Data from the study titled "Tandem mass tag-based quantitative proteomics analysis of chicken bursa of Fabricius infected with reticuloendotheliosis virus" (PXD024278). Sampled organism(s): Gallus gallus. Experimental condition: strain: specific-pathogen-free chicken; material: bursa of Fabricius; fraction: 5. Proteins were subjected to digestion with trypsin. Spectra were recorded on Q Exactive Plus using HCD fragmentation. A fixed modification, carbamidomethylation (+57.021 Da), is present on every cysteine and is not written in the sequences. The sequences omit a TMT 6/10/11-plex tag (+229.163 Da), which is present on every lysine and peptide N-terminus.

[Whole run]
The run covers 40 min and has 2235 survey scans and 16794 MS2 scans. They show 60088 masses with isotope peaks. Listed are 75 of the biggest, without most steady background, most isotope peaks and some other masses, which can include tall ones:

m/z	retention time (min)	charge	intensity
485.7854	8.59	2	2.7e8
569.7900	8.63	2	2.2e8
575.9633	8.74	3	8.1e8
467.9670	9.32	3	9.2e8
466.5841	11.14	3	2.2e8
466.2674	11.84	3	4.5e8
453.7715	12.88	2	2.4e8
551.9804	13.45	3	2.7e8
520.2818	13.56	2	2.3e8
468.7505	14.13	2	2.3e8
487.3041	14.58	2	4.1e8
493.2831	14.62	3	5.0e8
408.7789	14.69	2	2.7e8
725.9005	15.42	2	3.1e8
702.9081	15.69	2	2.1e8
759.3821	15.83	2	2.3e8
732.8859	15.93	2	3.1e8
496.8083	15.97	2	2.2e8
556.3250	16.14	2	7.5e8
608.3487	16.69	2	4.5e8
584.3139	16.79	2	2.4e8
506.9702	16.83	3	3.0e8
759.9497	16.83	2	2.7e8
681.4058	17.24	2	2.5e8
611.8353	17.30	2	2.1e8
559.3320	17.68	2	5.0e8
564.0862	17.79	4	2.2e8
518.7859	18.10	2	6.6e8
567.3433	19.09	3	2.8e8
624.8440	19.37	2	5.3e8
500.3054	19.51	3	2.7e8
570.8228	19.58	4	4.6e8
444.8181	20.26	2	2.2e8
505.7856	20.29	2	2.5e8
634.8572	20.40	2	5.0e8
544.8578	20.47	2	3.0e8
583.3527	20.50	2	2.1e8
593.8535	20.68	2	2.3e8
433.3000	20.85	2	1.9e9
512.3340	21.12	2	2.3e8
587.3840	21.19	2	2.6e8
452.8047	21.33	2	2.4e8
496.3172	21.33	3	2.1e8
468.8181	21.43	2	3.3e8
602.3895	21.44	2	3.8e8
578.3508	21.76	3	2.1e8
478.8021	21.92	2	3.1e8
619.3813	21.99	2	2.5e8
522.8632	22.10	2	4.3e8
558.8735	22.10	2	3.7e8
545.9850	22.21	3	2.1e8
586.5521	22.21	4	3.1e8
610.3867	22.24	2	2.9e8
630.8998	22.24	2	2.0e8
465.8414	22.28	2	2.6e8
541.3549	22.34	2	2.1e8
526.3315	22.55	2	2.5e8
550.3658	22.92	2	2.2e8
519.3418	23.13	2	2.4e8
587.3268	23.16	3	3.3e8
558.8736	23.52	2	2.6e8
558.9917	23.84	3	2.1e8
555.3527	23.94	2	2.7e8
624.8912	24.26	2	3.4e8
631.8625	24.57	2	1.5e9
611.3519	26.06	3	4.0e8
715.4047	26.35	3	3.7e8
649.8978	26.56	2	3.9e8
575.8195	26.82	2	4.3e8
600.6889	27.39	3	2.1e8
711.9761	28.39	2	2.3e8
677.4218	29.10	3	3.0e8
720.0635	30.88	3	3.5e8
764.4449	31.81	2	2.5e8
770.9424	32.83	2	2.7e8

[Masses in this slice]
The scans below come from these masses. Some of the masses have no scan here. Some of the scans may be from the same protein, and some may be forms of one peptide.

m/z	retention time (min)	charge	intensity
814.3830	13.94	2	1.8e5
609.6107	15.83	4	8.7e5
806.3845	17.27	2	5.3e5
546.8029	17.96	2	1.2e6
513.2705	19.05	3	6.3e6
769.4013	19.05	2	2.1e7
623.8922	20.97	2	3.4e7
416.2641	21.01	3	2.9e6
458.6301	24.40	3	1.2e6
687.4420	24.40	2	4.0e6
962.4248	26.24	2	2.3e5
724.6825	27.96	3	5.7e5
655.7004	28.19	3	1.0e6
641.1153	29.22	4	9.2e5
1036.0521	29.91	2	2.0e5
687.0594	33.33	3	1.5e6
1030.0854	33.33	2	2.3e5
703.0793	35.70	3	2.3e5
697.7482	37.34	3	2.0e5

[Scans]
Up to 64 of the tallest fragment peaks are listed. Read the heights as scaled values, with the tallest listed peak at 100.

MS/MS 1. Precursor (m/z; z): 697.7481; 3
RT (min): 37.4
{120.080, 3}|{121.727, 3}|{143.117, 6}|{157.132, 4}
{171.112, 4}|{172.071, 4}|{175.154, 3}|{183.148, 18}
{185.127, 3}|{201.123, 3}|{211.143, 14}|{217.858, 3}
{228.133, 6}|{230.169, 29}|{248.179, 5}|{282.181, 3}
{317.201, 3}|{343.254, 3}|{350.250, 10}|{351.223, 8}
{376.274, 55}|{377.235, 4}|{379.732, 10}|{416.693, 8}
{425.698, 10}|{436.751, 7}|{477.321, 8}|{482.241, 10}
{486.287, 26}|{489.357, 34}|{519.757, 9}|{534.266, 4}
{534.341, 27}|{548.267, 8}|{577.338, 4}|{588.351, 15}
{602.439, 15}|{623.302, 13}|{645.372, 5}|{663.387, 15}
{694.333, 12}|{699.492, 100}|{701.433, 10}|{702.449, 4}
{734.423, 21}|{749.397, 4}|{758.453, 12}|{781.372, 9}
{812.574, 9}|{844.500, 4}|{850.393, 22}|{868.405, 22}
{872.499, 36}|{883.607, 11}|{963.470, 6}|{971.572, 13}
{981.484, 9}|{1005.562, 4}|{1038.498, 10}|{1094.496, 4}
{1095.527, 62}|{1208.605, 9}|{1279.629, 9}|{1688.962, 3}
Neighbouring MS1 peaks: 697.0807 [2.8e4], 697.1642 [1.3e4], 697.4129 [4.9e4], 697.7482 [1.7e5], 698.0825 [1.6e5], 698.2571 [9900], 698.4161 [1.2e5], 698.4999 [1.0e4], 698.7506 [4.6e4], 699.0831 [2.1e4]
Peptide candidates:
- FMDASSLGGIALPLIK (near certain, 99%)
From: Cyclin-dependent kinase 2 (CDK2, A0A8V1A1Y7)
Annotated peaks:
120.08	imm. F
143.12	int. LG-CO
157.13	int. IA-CO
171.11	int. LG
183.15	int. LP-CO
185.13	int. IA
201.12	int. SL
211.14	int. LP
228.13	int. LGG
230.17	cleaved tag
282.18	int. ALP
350.25	y4²⁺
376.27	y1
377.24	b1
489.36	y2
602.44	y3
623.30	b3
694.33	b4
699.49	y4
781.37	b5
812.57	y5
850.39	b6-H2O
868.41	b6
883.61	y6
963.47	b7-H2O
981.48	b7
1038.50	b8
1095.53	b9
1208.61	b10

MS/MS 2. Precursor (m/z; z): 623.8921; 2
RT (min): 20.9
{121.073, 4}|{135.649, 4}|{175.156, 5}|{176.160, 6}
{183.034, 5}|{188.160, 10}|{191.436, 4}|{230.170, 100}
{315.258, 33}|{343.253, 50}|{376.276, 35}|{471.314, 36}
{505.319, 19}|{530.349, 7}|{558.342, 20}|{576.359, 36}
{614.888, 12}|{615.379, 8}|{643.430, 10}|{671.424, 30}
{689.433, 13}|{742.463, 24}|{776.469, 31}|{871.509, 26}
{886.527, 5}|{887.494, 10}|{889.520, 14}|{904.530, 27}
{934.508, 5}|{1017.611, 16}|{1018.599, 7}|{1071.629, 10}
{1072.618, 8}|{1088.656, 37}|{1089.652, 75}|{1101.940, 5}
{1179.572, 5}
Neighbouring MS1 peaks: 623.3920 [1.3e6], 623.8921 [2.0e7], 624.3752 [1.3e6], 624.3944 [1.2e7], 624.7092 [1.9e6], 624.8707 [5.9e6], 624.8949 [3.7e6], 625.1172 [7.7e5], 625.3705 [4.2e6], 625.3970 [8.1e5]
Peptide candidates:
- LQSLAEK (near certain, 99%)
From: DNA damage-binding protein 1 (DDB1, Q805F9)
Annotated peaks:
230.17	cleaved tag
315.26	a1
343.25	b1
376.28	y1
471.31	b2
505.32	y2
530.35	a3
558.34	b3
576.36	y3
614.89	prec-H2O²⁺
615.38	prec-NH3²⁺
643.43	a4
671.42	b4
689.43	y4
742.46	b5
776.47	y5
871.51	b6
886.53	y6-H2O
887.49	y6-NH3
904.53	y6

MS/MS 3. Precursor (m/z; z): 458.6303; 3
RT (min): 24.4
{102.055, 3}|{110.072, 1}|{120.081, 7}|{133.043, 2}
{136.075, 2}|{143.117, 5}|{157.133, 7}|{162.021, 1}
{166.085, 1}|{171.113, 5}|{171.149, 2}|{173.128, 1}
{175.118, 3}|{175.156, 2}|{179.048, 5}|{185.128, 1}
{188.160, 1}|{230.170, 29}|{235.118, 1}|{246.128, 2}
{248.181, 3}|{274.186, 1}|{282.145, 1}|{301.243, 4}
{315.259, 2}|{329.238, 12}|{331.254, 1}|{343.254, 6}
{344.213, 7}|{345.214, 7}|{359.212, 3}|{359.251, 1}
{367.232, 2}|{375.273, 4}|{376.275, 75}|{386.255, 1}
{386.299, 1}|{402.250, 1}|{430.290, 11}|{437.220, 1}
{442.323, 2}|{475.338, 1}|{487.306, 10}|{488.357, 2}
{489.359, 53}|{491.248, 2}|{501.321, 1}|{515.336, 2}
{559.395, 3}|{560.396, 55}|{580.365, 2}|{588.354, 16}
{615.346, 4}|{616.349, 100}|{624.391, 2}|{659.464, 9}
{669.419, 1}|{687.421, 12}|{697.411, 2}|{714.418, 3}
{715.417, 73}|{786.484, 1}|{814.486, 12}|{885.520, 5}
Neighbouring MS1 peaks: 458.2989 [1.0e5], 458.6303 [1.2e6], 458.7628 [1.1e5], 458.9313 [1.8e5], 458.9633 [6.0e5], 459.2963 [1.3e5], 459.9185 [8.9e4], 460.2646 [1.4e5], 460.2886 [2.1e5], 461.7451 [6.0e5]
Peptide candidates:
- VTGEVVALK (near certain, 99%)
From: Cyclin-dependent kinase 2 (CDK2, A0A8V1A1Y7)
Annotated peaks:
102.06	imm. E
143.12	int. VA-CO
157.13	int. AL-CO
171.11	int. VA
185.13	int. AL
230.17	cleaved tag
301.24	a1
329.24	b1
359.25	y1-NH3
376.28	y1
487.31	b3
489.36	y2
560.40	y3
588.35	a4
616.35	b4
659.46	y4
687.42	a5
697.41	b5-H2O
715.42	b5
814.49	b6
885.52	b7

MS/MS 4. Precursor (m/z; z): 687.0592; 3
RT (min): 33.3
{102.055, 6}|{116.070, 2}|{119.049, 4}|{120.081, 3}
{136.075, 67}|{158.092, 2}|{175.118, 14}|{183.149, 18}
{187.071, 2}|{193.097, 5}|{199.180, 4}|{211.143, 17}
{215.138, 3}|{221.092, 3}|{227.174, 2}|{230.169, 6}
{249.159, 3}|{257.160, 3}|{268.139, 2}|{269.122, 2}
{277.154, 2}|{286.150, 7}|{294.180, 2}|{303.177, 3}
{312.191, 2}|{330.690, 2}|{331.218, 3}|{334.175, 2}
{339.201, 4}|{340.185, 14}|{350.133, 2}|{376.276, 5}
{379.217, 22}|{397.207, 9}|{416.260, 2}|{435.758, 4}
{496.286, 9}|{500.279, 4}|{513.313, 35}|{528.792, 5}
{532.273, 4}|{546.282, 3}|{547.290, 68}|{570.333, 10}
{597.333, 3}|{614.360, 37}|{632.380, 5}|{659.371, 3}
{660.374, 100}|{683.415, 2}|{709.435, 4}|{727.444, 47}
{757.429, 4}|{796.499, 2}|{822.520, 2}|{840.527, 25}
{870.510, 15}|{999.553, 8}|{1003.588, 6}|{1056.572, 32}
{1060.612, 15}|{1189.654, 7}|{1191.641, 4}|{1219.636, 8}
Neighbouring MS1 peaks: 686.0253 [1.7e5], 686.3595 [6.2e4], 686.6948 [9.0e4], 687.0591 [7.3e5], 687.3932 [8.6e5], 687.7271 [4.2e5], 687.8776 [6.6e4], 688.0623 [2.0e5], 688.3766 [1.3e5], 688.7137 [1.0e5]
Peptide candidates:
- TTDIPLEGYLLTPIQR (near certain, 99%)
From: Phosphatidylinositol-3,4,5-trisphosphate dependent Rac exchange factor 1 (PREX1, A0A8V0ZX63)
Annotated peaks:
102.06	imm. E
136.08	imm. Y
158.09	y1-NH3
175.12	y1
183.15	int. IP-CO
187.07	int. EG
193.10	int. GY-CO
199.18	int. LL-CO
211.14	int. IP
215.14	int. LT
221.09	int. GY
227.17	int. LL
230.17	cleaved tag
249.16	int. YL-CO
257.16	y4²⁺
277.15	int. YL
286.15	y2-NH3
294.18	int. LTP-H2O
303.18	y2
312.19	int. LTP
331.22	b1
334.18	int. GYL
339.20	int. PIQ
340.19	int. PLE
350.13	int. EGY
397.21	int. PLEG
416.26	y3
496.29	y4-NH3
513.31	y4
547.29	b3
597.33	y5-NH3
614.36	y5
632.38	a4
660.37	b4
709.44	y6-H2O
727.44	y6
757.43	b5
822.52	y7-H2O
840.53	y7
870.51	b6
999.55	b7
1003.59	y8
1056.57	b8
1060.61	y9
1189.65	y10
1191.64	a9
1219.64	b9

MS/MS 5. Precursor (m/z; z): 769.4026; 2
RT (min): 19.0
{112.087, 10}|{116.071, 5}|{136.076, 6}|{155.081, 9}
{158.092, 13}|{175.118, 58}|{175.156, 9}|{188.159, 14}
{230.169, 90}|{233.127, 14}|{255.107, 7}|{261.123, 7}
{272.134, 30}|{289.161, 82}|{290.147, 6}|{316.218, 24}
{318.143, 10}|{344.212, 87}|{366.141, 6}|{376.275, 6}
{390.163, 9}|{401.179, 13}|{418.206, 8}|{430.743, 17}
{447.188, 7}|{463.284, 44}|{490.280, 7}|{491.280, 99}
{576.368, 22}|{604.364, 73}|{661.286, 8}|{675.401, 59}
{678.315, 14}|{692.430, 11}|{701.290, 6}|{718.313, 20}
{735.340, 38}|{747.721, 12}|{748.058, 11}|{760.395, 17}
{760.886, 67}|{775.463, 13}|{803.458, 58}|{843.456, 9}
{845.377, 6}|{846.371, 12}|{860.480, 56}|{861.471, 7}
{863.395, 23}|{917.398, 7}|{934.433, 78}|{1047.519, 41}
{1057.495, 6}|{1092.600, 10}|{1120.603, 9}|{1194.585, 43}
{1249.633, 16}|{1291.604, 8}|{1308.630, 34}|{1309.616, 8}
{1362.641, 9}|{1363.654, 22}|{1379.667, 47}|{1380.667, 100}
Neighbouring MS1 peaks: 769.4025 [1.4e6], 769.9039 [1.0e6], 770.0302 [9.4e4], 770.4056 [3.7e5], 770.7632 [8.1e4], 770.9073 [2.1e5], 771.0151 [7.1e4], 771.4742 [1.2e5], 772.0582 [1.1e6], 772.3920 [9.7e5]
Peptide candidates:
- NFIAQGPYENR (near certain, 99%)
From: V-type proton ATPase subunit B (ATP6V1B, P49712)
Annotated peaks:
112.09	imm. R-NH3
136.08	imm. Y
155.08	int. GP
158.09	y1-NH3
175.12	y1
230.17	cleaved tag
233.13	int. PY-CO
261.12	int. PY
272.13	y2-NH3
289.16	y2
316.22	a1
318.14	int. GPY
344.21	b1
390.16	int. PYE
401.18	y3-NH3
418.21	y3
447.19	int. GPYE
463.28	a2
491.28	b2
576.37	a3
604.36	b3
661.29	y5-NH3
675.40	b4
678.32	y5
718.31	y6-NH3
735.34	y6
760.40	prec-H2O²⁺
760.89	prec-NH3²⁺
775.46	a5
803.46	b5
843.46	b6-NH3
846.37	y7-NH3
860.48	b6
863.40	y7
934.43	y8
1047.52	y9
1092.60	a8
1120.60	b8
1194.59	y10
1249.63	b9

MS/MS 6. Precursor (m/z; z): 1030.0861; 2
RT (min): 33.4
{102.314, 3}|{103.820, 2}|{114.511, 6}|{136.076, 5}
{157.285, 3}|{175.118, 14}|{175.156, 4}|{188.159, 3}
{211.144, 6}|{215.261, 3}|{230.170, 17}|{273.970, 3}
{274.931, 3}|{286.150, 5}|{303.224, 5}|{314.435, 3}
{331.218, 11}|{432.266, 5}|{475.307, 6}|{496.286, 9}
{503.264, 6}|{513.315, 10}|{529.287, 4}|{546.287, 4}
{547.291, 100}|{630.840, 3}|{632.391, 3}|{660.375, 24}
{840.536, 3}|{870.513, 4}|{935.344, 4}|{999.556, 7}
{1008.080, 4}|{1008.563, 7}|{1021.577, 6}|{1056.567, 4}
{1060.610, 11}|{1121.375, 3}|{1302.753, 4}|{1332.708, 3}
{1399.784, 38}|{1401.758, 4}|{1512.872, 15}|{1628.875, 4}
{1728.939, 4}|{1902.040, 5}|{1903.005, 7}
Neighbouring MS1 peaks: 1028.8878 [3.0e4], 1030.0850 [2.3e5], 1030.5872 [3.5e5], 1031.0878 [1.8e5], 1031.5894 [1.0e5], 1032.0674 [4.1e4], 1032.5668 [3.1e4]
Same neutral mass as scan 4, in a different charge state and at about the same time. Recurring here: scan 4's b4, b6, b7, b8, y1, y4, y7 and y9.
Peptide candidates:
- TTDIPLEGYLLTPIQR (near certain, 99%)
From: Phosphatidylinositol-3,4,5-trisphosphate dependent Rac exchange factor 1 (PREX1, A0A8V0ZX63)
Annotated peaks:
136.08	imm. Y
175.12	y1
211.14	int. IP
230.17	cleaved tag
286.15	y2-NH3
303.22	a1
331.22	b1
432.27	b2
496.29	y4-NH3
513.32	y4
529.29	b3-H2O
547.29	b3
660.38	b4
840.54	y7
870.51	b6
999.56	b7
1021.58	prec-NH3²⁺
1056.57	b8
1060.61	y9
1302.75	y11
1332.71	b10
1399.78	y12
1512.87	y13
1728.94	y15

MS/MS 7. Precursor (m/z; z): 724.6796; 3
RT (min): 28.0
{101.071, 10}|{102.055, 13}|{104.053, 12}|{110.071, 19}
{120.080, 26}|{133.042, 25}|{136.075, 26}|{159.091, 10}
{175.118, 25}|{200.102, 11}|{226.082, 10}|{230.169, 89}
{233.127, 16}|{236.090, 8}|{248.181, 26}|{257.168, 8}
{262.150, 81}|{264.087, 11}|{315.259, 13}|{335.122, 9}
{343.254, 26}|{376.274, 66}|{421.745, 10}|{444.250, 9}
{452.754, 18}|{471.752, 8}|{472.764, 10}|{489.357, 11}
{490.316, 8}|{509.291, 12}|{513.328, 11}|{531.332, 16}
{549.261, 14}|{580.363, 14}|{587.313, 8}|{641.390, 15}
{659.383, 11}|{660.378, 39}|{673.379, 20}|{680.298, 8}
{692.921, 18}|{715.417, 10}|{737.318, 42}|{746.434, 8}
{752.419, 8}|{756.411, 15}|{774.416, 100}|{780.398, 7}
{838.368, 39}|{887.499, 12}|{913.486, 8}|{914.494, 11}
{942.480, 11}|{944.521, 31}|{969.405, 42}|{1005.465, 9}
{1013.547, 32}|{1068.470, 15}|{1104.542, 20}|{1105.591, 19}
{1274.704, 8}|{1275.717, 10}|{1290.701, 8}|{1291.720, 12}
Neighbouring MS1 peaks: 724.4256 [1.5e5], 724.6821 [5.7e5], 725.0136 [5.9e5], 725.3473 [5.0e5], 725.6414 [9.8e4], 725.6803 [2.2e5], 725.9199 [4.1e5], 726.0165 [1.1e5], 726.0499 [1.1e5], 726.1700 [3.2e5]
Peptide candidates:
- SITENIGCVMTGMTADSR (near certain, 99%)
From: Proteasome subunit alpha type (PSMA6, A0A8V0XRD5)
Annotated peaks:
102.06	imm. E
104.05	imm. M
133.04	imm. C(cam)
175.12	y1
230.17	cleaved tag
262.15	y2
531.33	b3
549.26	y5
660.38	b4
680.30	y6
737.32	y7
756.41	b5-H2O
774.42	b5
838.37	y8
887.50	b6
944.52	b7
969.41	y9
1068.47	y10
1104.54	b8

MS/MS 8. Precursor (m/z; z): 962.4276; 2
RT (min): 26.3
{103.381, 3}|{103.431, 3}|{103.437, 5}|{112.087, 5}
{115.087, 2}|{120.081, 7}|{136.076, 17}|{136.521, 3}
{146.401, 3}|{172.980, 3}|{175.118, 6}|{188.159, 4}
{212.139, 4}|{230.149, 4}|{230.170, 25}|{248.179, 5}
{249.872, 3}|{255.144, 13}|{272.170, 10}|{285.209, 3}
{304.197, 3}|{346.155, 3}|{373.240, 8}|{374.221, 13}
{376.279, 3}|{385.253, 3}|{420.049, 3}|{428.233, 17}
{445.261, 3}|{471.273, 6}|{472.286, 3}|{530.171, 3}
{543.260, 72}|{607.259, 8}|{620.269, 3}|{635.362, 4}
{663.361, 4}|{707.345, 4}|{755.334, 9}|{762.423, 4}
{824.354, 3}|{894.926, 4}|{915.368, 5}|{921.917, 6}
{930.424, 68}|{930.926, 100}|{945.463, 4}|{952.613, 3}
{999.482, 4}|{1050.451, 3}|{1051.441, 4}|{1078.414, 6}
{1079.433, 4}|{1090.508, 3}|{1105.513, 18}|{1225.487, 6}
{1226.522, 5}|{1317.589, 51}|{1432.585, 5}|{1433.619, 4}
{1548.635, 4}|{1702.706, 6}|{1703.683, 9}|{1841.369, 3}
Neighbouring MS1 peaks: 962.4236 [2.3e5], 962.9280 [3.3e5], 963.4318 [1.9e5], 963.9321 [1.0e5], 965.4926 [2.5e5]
Peptide candidates:
- M(ox)DDPDCYFYSLPR (near certain, 99%)
From: Kynurenine--oxoglutarate transaminase 3 (KYAT3, A0A8V0ZT89)
Annotated peaks:
112.09	imm. R-NH3
120.08	imm. F
136.08	imm. Y
175.12	y1
230.17	cleaved tag
255.14	y2-NH3
272.17	y2
385.25	y3
428.23	b2-CH4SO
472.29	y4
543.26	b3-CH4SO
607.26	b3
755.33	b5-CH4SO
915.37	b6-CH4SO
930.42	prec-CH4SO²⁺
930.93	prec-CH4SO²⁺ iso1
1105.51	y8
1317.59	y10

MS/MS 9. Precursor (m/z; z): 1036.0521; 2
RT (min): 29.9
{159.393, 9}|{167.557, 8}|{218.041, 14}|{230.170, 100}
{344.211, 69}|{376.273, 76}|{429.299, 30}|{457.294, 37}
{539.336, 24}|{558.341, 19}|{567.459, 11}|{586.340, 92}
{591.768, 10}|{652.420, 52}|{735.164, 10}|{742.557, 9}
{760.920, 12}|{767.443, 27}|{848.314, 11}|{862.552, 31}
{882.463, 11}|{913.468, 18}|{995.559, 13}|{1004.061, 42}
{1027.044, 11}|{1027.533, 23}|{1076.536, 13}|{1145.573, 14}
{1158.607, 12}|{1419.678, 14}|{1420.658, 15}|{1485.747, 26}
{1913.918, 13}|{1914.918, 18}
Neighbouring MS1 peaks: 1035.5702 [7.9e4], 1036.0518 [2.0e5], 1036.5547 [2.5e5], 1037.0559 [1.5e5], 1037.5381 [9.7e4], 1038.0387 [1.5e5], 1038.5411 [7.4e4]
Peptide candidates:
- NIEPTEYIDDLYK (near certain, 99%)
From: Rap guanine nucleotide exchange factor 6 (RAPGEF6, A0A8V0YWD7)
Annotated peaks:
230.17	cleaved tag
344.21	b1
376.27	y1
429.30	a2
457.29	b2
539.34	y2
558.34	a3
586.34	b3
652.42	y3
767.44	y4
882.46	y5
913.47	b6
995.56	y6
1027.04	prec-H2O²⁺
1027.53	prec-NH3²⁺
1076.54	b7
1158.61	y7
1419.68	b10
1485.75	y10

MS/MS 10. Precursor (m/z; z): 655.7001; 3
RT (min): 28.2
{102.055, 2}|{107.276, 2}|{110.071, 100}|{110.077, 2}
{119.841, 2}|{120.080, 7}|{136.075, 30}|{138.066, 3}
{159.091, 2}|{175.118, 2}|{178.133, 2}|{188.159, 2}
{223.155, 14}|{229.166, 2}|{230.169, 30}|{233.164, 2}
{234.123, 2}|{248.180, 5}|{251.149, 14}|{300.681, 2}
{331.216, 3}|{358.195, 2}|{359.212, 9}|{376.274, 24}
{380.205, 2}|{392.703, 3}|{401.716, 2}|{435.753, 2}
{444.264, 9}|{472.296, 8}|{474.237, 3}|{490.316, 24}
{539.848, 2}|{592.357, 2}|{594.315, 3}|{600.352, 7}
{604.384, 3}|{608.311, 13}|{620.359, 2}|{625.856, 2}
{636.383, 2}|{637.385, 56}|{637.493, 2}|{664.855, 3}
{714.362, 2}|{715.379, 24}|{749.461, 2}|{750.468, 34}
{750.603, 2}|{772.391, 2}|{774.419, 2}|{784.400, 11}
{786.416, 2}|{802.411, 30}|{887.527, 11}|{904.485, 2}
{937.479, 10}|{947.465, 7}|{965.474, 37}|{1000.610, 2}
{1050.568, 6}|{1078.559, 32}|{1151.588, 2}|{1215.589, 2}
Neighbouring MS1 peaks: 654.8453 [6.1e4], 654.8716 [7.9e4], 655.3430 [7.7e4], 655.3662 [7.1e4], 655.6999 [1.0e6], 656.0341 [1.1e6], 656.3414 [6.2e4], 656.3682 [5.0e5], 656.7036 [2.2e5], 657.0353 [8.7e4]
Peptide candidates:
- EIQDSYLHLFNK (near certain, 99%)
From: Phosphatidylinositol-3,4,5-trisphosphate dependent Rac exchange factor 1 (PREX1, A0A8V0ZX63)
Annotated peaks:
102.06	imm. E
110.07	imm. H
120.08	imm. F
136.08	imm. Y
223.16	int. LH-CO
230.17	cleaved tag
251.15	int. LH
331.22	a1
359.21	b1
376.27	y1
435.75	y5-NH3²⁺
444.26	y5²⁺
472.30	b2
490.32	y2
600.35	b3
608.31	b8²⁺
620.36	y3-NH3
625.86	y8²⁺
637.39	y3
664.86	b9²⁺
715.38	b4
750.47	y4
774.42	a5
784.40	b5-H2O
802.41	b5
887.53	y5
937.48	a6
947.47	b6-H2O
965.47	b6
1000.61	y6
1050.57	a7
1078.56	b7

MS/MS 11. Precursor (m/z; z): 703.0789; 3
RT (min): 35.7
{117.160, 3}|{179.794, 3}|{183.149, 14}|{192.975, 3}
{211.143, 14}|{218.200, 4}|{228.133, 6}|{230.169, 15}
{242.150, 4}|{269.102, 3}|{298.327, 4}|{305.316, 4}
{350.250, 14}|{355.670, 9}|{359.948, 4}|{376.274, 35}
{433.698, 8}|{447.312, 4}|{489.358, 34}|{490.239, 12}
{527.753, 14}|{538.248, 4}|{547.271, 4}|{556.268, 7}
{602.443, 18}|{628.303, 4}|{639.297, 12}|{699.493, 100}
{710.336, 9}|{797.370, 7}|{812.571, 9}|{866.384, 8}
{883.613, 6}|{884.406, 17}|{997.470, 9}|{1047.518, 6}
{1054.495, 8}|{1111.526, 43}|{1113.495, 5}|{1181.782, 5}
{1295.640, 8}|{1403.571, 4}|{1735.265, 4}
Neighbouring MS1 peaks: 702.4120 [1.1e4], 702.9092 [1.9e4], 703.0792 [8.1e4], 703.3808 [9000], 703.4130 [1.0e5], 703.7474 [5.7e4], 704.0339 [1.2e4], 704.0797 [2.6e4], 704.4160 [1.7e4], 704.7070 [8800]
Compared with scan 1, this peptide measures about 15.99 Da heavier. Recurring here: scan 1's y1, y2, y3, y4, y4²⁺, y5 and y6. Shifted by that mass: scan 1's b3 to 639.30, b4 to 710.34, b5 to 797.37, b6 to 884.41, b7 to 997.47.
Peptide candidates:
- FM(ox)DASSLGGIALPLIK (near certain, 99%)
From: Cyclin-dependent kinase 2 (CDK2, A0A8V1A1Y7)
Annotated peaks:
183.15	int. LP-CO
211.14	int. LP
228.13	int. LGG
230.17	cleaved tag
242.15	int. GIA
350.25	y4²⁺
376.27	y1
489.36	y2
602.44	y3
639.30	b3
699.49	y4
710.34	b4
797.37	b5
812.57	y5
866.38	b6-H2O
883.61	y6
884.41	b6
997.47	b7
1054.50	b8
1111.53	b9
1295.64	b11

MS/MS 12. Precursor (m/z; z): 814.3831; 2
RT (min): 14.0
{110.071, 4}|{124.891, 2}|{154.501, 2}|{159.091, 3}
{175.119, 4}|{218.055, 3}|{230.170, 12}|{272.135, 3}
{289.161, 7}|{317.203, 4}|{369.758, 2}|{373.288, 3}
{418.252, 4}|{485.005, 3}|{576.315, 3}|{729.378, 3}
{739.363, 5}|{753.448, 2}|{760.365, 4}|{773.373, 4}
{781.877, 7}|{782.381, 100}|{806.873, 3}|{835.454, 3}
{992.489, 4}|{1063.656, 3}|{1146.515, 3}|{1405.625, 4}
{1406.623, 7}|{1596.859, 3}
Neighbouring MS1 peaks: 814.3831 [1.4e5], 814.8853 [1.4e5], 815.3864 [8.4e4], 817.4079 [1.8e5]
Peptide candidates:
- STASTWEM(ox)AEGGR (very likely, 90%)
From: cysteine--tRNA ligase (CARS2, A0A8V0YHH3)
Annotated peaks:
159.09	imm. W
175.12	y1
230.17	cleaved tag
272.14	y3-NH3
289.16	y3
317.20	b1
418.25	b2
576.32	b4
782.38	prec-CH4SO²⁺
992.49	b7
1146.52	y11-CH4SO

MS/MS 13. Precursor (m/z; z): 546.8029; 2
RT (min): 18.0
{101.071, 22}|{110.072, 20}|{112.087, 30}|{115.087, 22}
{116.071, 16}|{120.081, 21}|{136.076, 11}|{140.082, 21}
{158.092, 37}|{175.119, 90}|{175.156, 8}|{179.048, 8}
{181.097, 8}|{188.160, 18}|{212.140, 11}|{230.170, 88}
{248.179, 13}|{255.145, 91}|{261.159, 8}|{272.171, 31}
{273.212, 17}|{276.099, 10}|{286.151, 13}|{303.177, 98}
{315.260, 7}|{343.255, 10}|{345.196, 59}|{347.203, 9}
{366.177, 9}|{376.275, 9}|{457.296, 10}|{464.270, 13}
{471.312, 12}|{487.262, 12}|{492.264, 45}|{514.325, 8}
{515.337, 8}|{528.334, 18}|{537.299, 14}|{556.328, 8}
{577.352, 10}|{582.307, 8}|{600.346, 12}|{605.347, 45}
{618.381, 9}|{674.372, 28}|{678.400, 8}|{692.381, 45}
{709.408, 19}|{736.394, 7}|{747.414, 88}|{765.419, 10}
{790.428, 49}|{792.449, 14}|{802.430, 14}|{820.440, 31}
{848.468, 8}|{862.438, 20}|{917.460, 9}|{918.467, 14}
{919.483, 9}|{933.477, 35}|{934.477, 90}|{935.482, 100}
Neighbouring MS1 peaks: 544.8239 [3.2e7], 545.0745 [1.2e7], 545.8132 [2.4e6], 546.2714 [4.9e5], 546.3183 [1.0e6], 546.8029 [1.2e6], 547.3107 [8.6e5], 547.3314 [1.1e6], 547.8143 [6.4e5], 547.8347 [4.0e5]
Peptide candidates:
- DFLSQPR at M+1 (very likely, 90%)
From: V-type proton ATPase subunit B (ATP6V1B, P49712)
Annotated peaks:
101.07	imm. Q
112.09	imm. R-NH3
120.08	imm. F
158.09	y1-NH3
175.12	y1
230.17	cleaved tag
255.15	y2-NH3
261.16	int. FL
272.17	y2
345.20	b1
464.27	a2
487.26	y4
492.26	b2
537.30	prec-H2O²⁺
577.35	a3
600.35	y5
605.35	b3
674.37	b4-H2O
692.38	b4
747.41	y6
792.45	a5
802.43	b5-H2O
820.44	b5

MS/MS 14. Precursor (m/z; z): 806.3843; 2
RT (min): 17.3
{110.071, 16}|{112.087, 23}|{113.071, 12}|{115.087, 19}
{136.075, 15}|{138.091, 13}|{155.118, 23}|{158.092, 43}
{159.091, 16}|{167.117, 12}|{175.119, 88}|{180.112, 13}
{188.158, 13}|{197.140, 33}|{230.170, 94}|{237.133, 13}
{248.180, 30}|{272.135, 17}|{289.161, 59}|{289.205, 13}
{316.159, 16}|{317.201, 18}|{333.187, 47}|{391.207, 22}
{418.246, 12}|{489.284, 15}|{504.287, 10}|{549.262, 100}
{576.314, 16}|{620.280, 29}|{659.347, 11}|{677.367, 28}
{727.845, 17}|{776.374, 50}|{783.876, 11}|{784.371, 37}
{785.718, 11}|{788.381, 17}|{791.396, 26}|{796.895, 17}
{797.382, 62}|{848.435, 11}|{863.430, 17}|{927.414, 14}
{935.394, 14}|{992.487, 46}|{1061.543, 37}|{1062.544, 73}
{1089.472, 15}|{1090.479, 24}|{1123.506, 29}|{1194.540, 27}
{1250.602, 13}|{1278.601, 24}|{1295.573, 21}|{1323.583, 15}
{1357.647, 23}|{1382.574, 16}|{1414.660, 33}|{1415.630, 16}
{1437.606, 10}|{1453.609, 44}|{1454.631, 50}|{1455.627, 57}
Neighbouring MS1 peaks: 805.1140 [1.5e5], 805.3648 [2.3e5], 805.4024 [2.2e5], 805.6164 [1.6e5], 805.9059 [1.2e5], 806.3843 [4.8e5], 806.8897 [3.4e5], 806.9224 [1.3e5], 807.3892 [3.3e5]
Against scan 12, the neutral mass is about 16.00 Da lighter. Recurring here: scan 12's b1, b2, b4, b7, y1 and y3.
Peptide candidates:
- STASTWEMAEGGR (near certain, 99%)
From: cysteine--tRNA ligase (CARS2, A0A8V0YHH3)
Annotated peaks:
112.09	imm. R-NH3
158.09	y1-NH3
159.09	imm. W
175.12	y1
230.17	cleaved tag
272.14	y3-NH3
289.16	y3
289.21	a1
317.20	b1
418.25	b2
489.28	b3
576.31	b4
620.28	y6
659.35	b5-H2O
677.37	b5
797.38	prec-H2O²⁺
863.43	b6
935.39	y8
992.49	b7
1123.51	y10
1194.54	y11
1295.57	y12
1323.58	b10

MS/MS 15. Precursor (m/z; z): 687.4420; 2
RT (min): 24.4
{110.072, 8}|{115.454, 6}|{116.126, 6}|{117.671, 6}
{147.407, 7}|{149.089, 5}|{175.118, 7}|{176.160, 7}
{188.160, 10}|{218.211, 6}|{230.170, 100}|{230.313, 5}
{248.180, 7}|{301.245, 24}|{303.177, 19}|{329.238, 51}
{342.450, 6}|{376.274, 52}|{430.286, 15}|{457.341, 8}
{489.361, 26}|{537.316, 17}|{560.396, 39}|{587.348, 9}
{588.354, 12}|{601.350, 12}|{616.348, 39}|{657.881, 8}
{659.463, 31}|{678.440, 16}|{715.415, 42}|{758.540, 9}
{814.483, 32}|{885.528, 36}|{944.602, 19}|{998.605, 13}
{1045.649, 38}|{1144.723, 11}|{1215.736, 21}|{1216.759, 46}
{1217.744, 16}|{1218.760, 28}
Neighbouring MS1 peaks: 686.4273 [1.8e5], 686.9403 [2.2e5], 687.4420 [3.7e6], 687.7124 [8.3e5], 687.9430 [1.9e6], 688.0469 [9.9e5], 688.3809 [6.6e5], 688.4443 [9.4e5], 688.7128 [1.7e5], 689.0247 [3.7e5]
The same neutral mass as scan 3, at another charge and at about the same time. Shared peaks include scan 3's b4, b5, b6, b7, y1, y2, y3 and y4.
Peptide candidates:
- VTGEVVALK (near certain, 99%)
From: Cyclin-dependent kinase 2 (CDK2, A0A8V1A1Y7)
Annotated peaks:
230.17	cleaved tag
301.25	a1
329.24	b1
376.27	y1
430.29	b2
489.36	y2
560.40	y3
588.35	a4
616.35	b4
659.46	y4
678.44	prec-H2O²⁺
715.42	b5
758.54	y5
814.48	b6
885.53	b7
944.60	y7
998.61	b8
1045.65	y8

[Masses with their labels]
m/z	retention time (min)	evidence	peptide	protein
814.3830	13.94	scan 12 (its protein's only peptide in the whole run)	STASTWEM(ox)AEGGR	CARS2 (rests on one peptide)
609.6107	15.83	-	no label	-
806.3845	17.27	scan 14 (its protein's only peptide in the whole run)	STASTWEMAEGGR	CARS2 (rests on one peptide)
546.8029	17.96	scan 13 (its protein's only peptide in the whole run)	DFLSQPR at M+1	ATP6V1B (rests on one peptide)
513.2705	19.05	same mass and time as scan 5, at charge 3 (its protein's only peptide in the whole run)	NFIAQGPYENR	ATP6V1B (rests on one peptide)
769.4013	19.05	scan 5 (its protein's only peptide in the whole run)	NFIAQGPYENR	ATP6V1B (rests on one peptide)
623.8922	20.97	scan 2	LQSLAEK	DDB1
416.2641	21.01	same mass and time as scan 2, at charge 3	LQSLAEK	DDB1
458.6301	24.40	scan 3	VTGEVVALK	CDK2
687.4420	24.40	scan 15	VTGEVVALK	CDK2
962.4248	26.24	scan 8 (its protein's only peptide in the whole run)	M(ox)DDPDCYFYSLPR	KYAT3 (rests on one peptide)
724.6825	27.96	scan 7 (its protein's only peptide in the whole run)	SITENIGCVMTGMTADSR	PSMA6 (rests on one peptide)
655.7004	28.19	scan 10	EIQDSYLHLFNK	PREX1
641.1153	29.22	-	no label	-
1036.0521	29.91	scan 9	NIEPTEYIDDLYK	RAPGEF6
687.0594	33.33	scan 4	TTDIPLEGYLLTPIQR	PREX1
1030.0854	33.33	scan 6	TTDIPLEGYLLTPIQR	PREX1
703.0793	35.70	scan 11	FM(ox)DASSLGGIALPLIK	CDK2
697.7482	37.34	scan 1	FMDASSLGGIALPLIK	CDK2

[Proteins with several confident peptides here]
- Scans 1, 3, 11 and 15: 2 peptides of Cyclin-dependent kinase 2 (CDK2, A0A8V1A1Y7). These scans cover residues 25-33 and 90-105 of its 322 residues.
- Scans 4, 6 and 10: 2 peptides of Phosphatidylinositol-3,4,5-trisphosphate dependent Rac exchange factor 1 (PREX1, A0A8V0ZX63). These scans cover residues 165-180 and 1067-1078 of its 1656 residues.
- Scans 5 and 13: 2 peptides of V-type proton ATPase subunit B (ATP6V1B, P49712). These scans cover residues 29-35 and 402-412 of its 453 residues.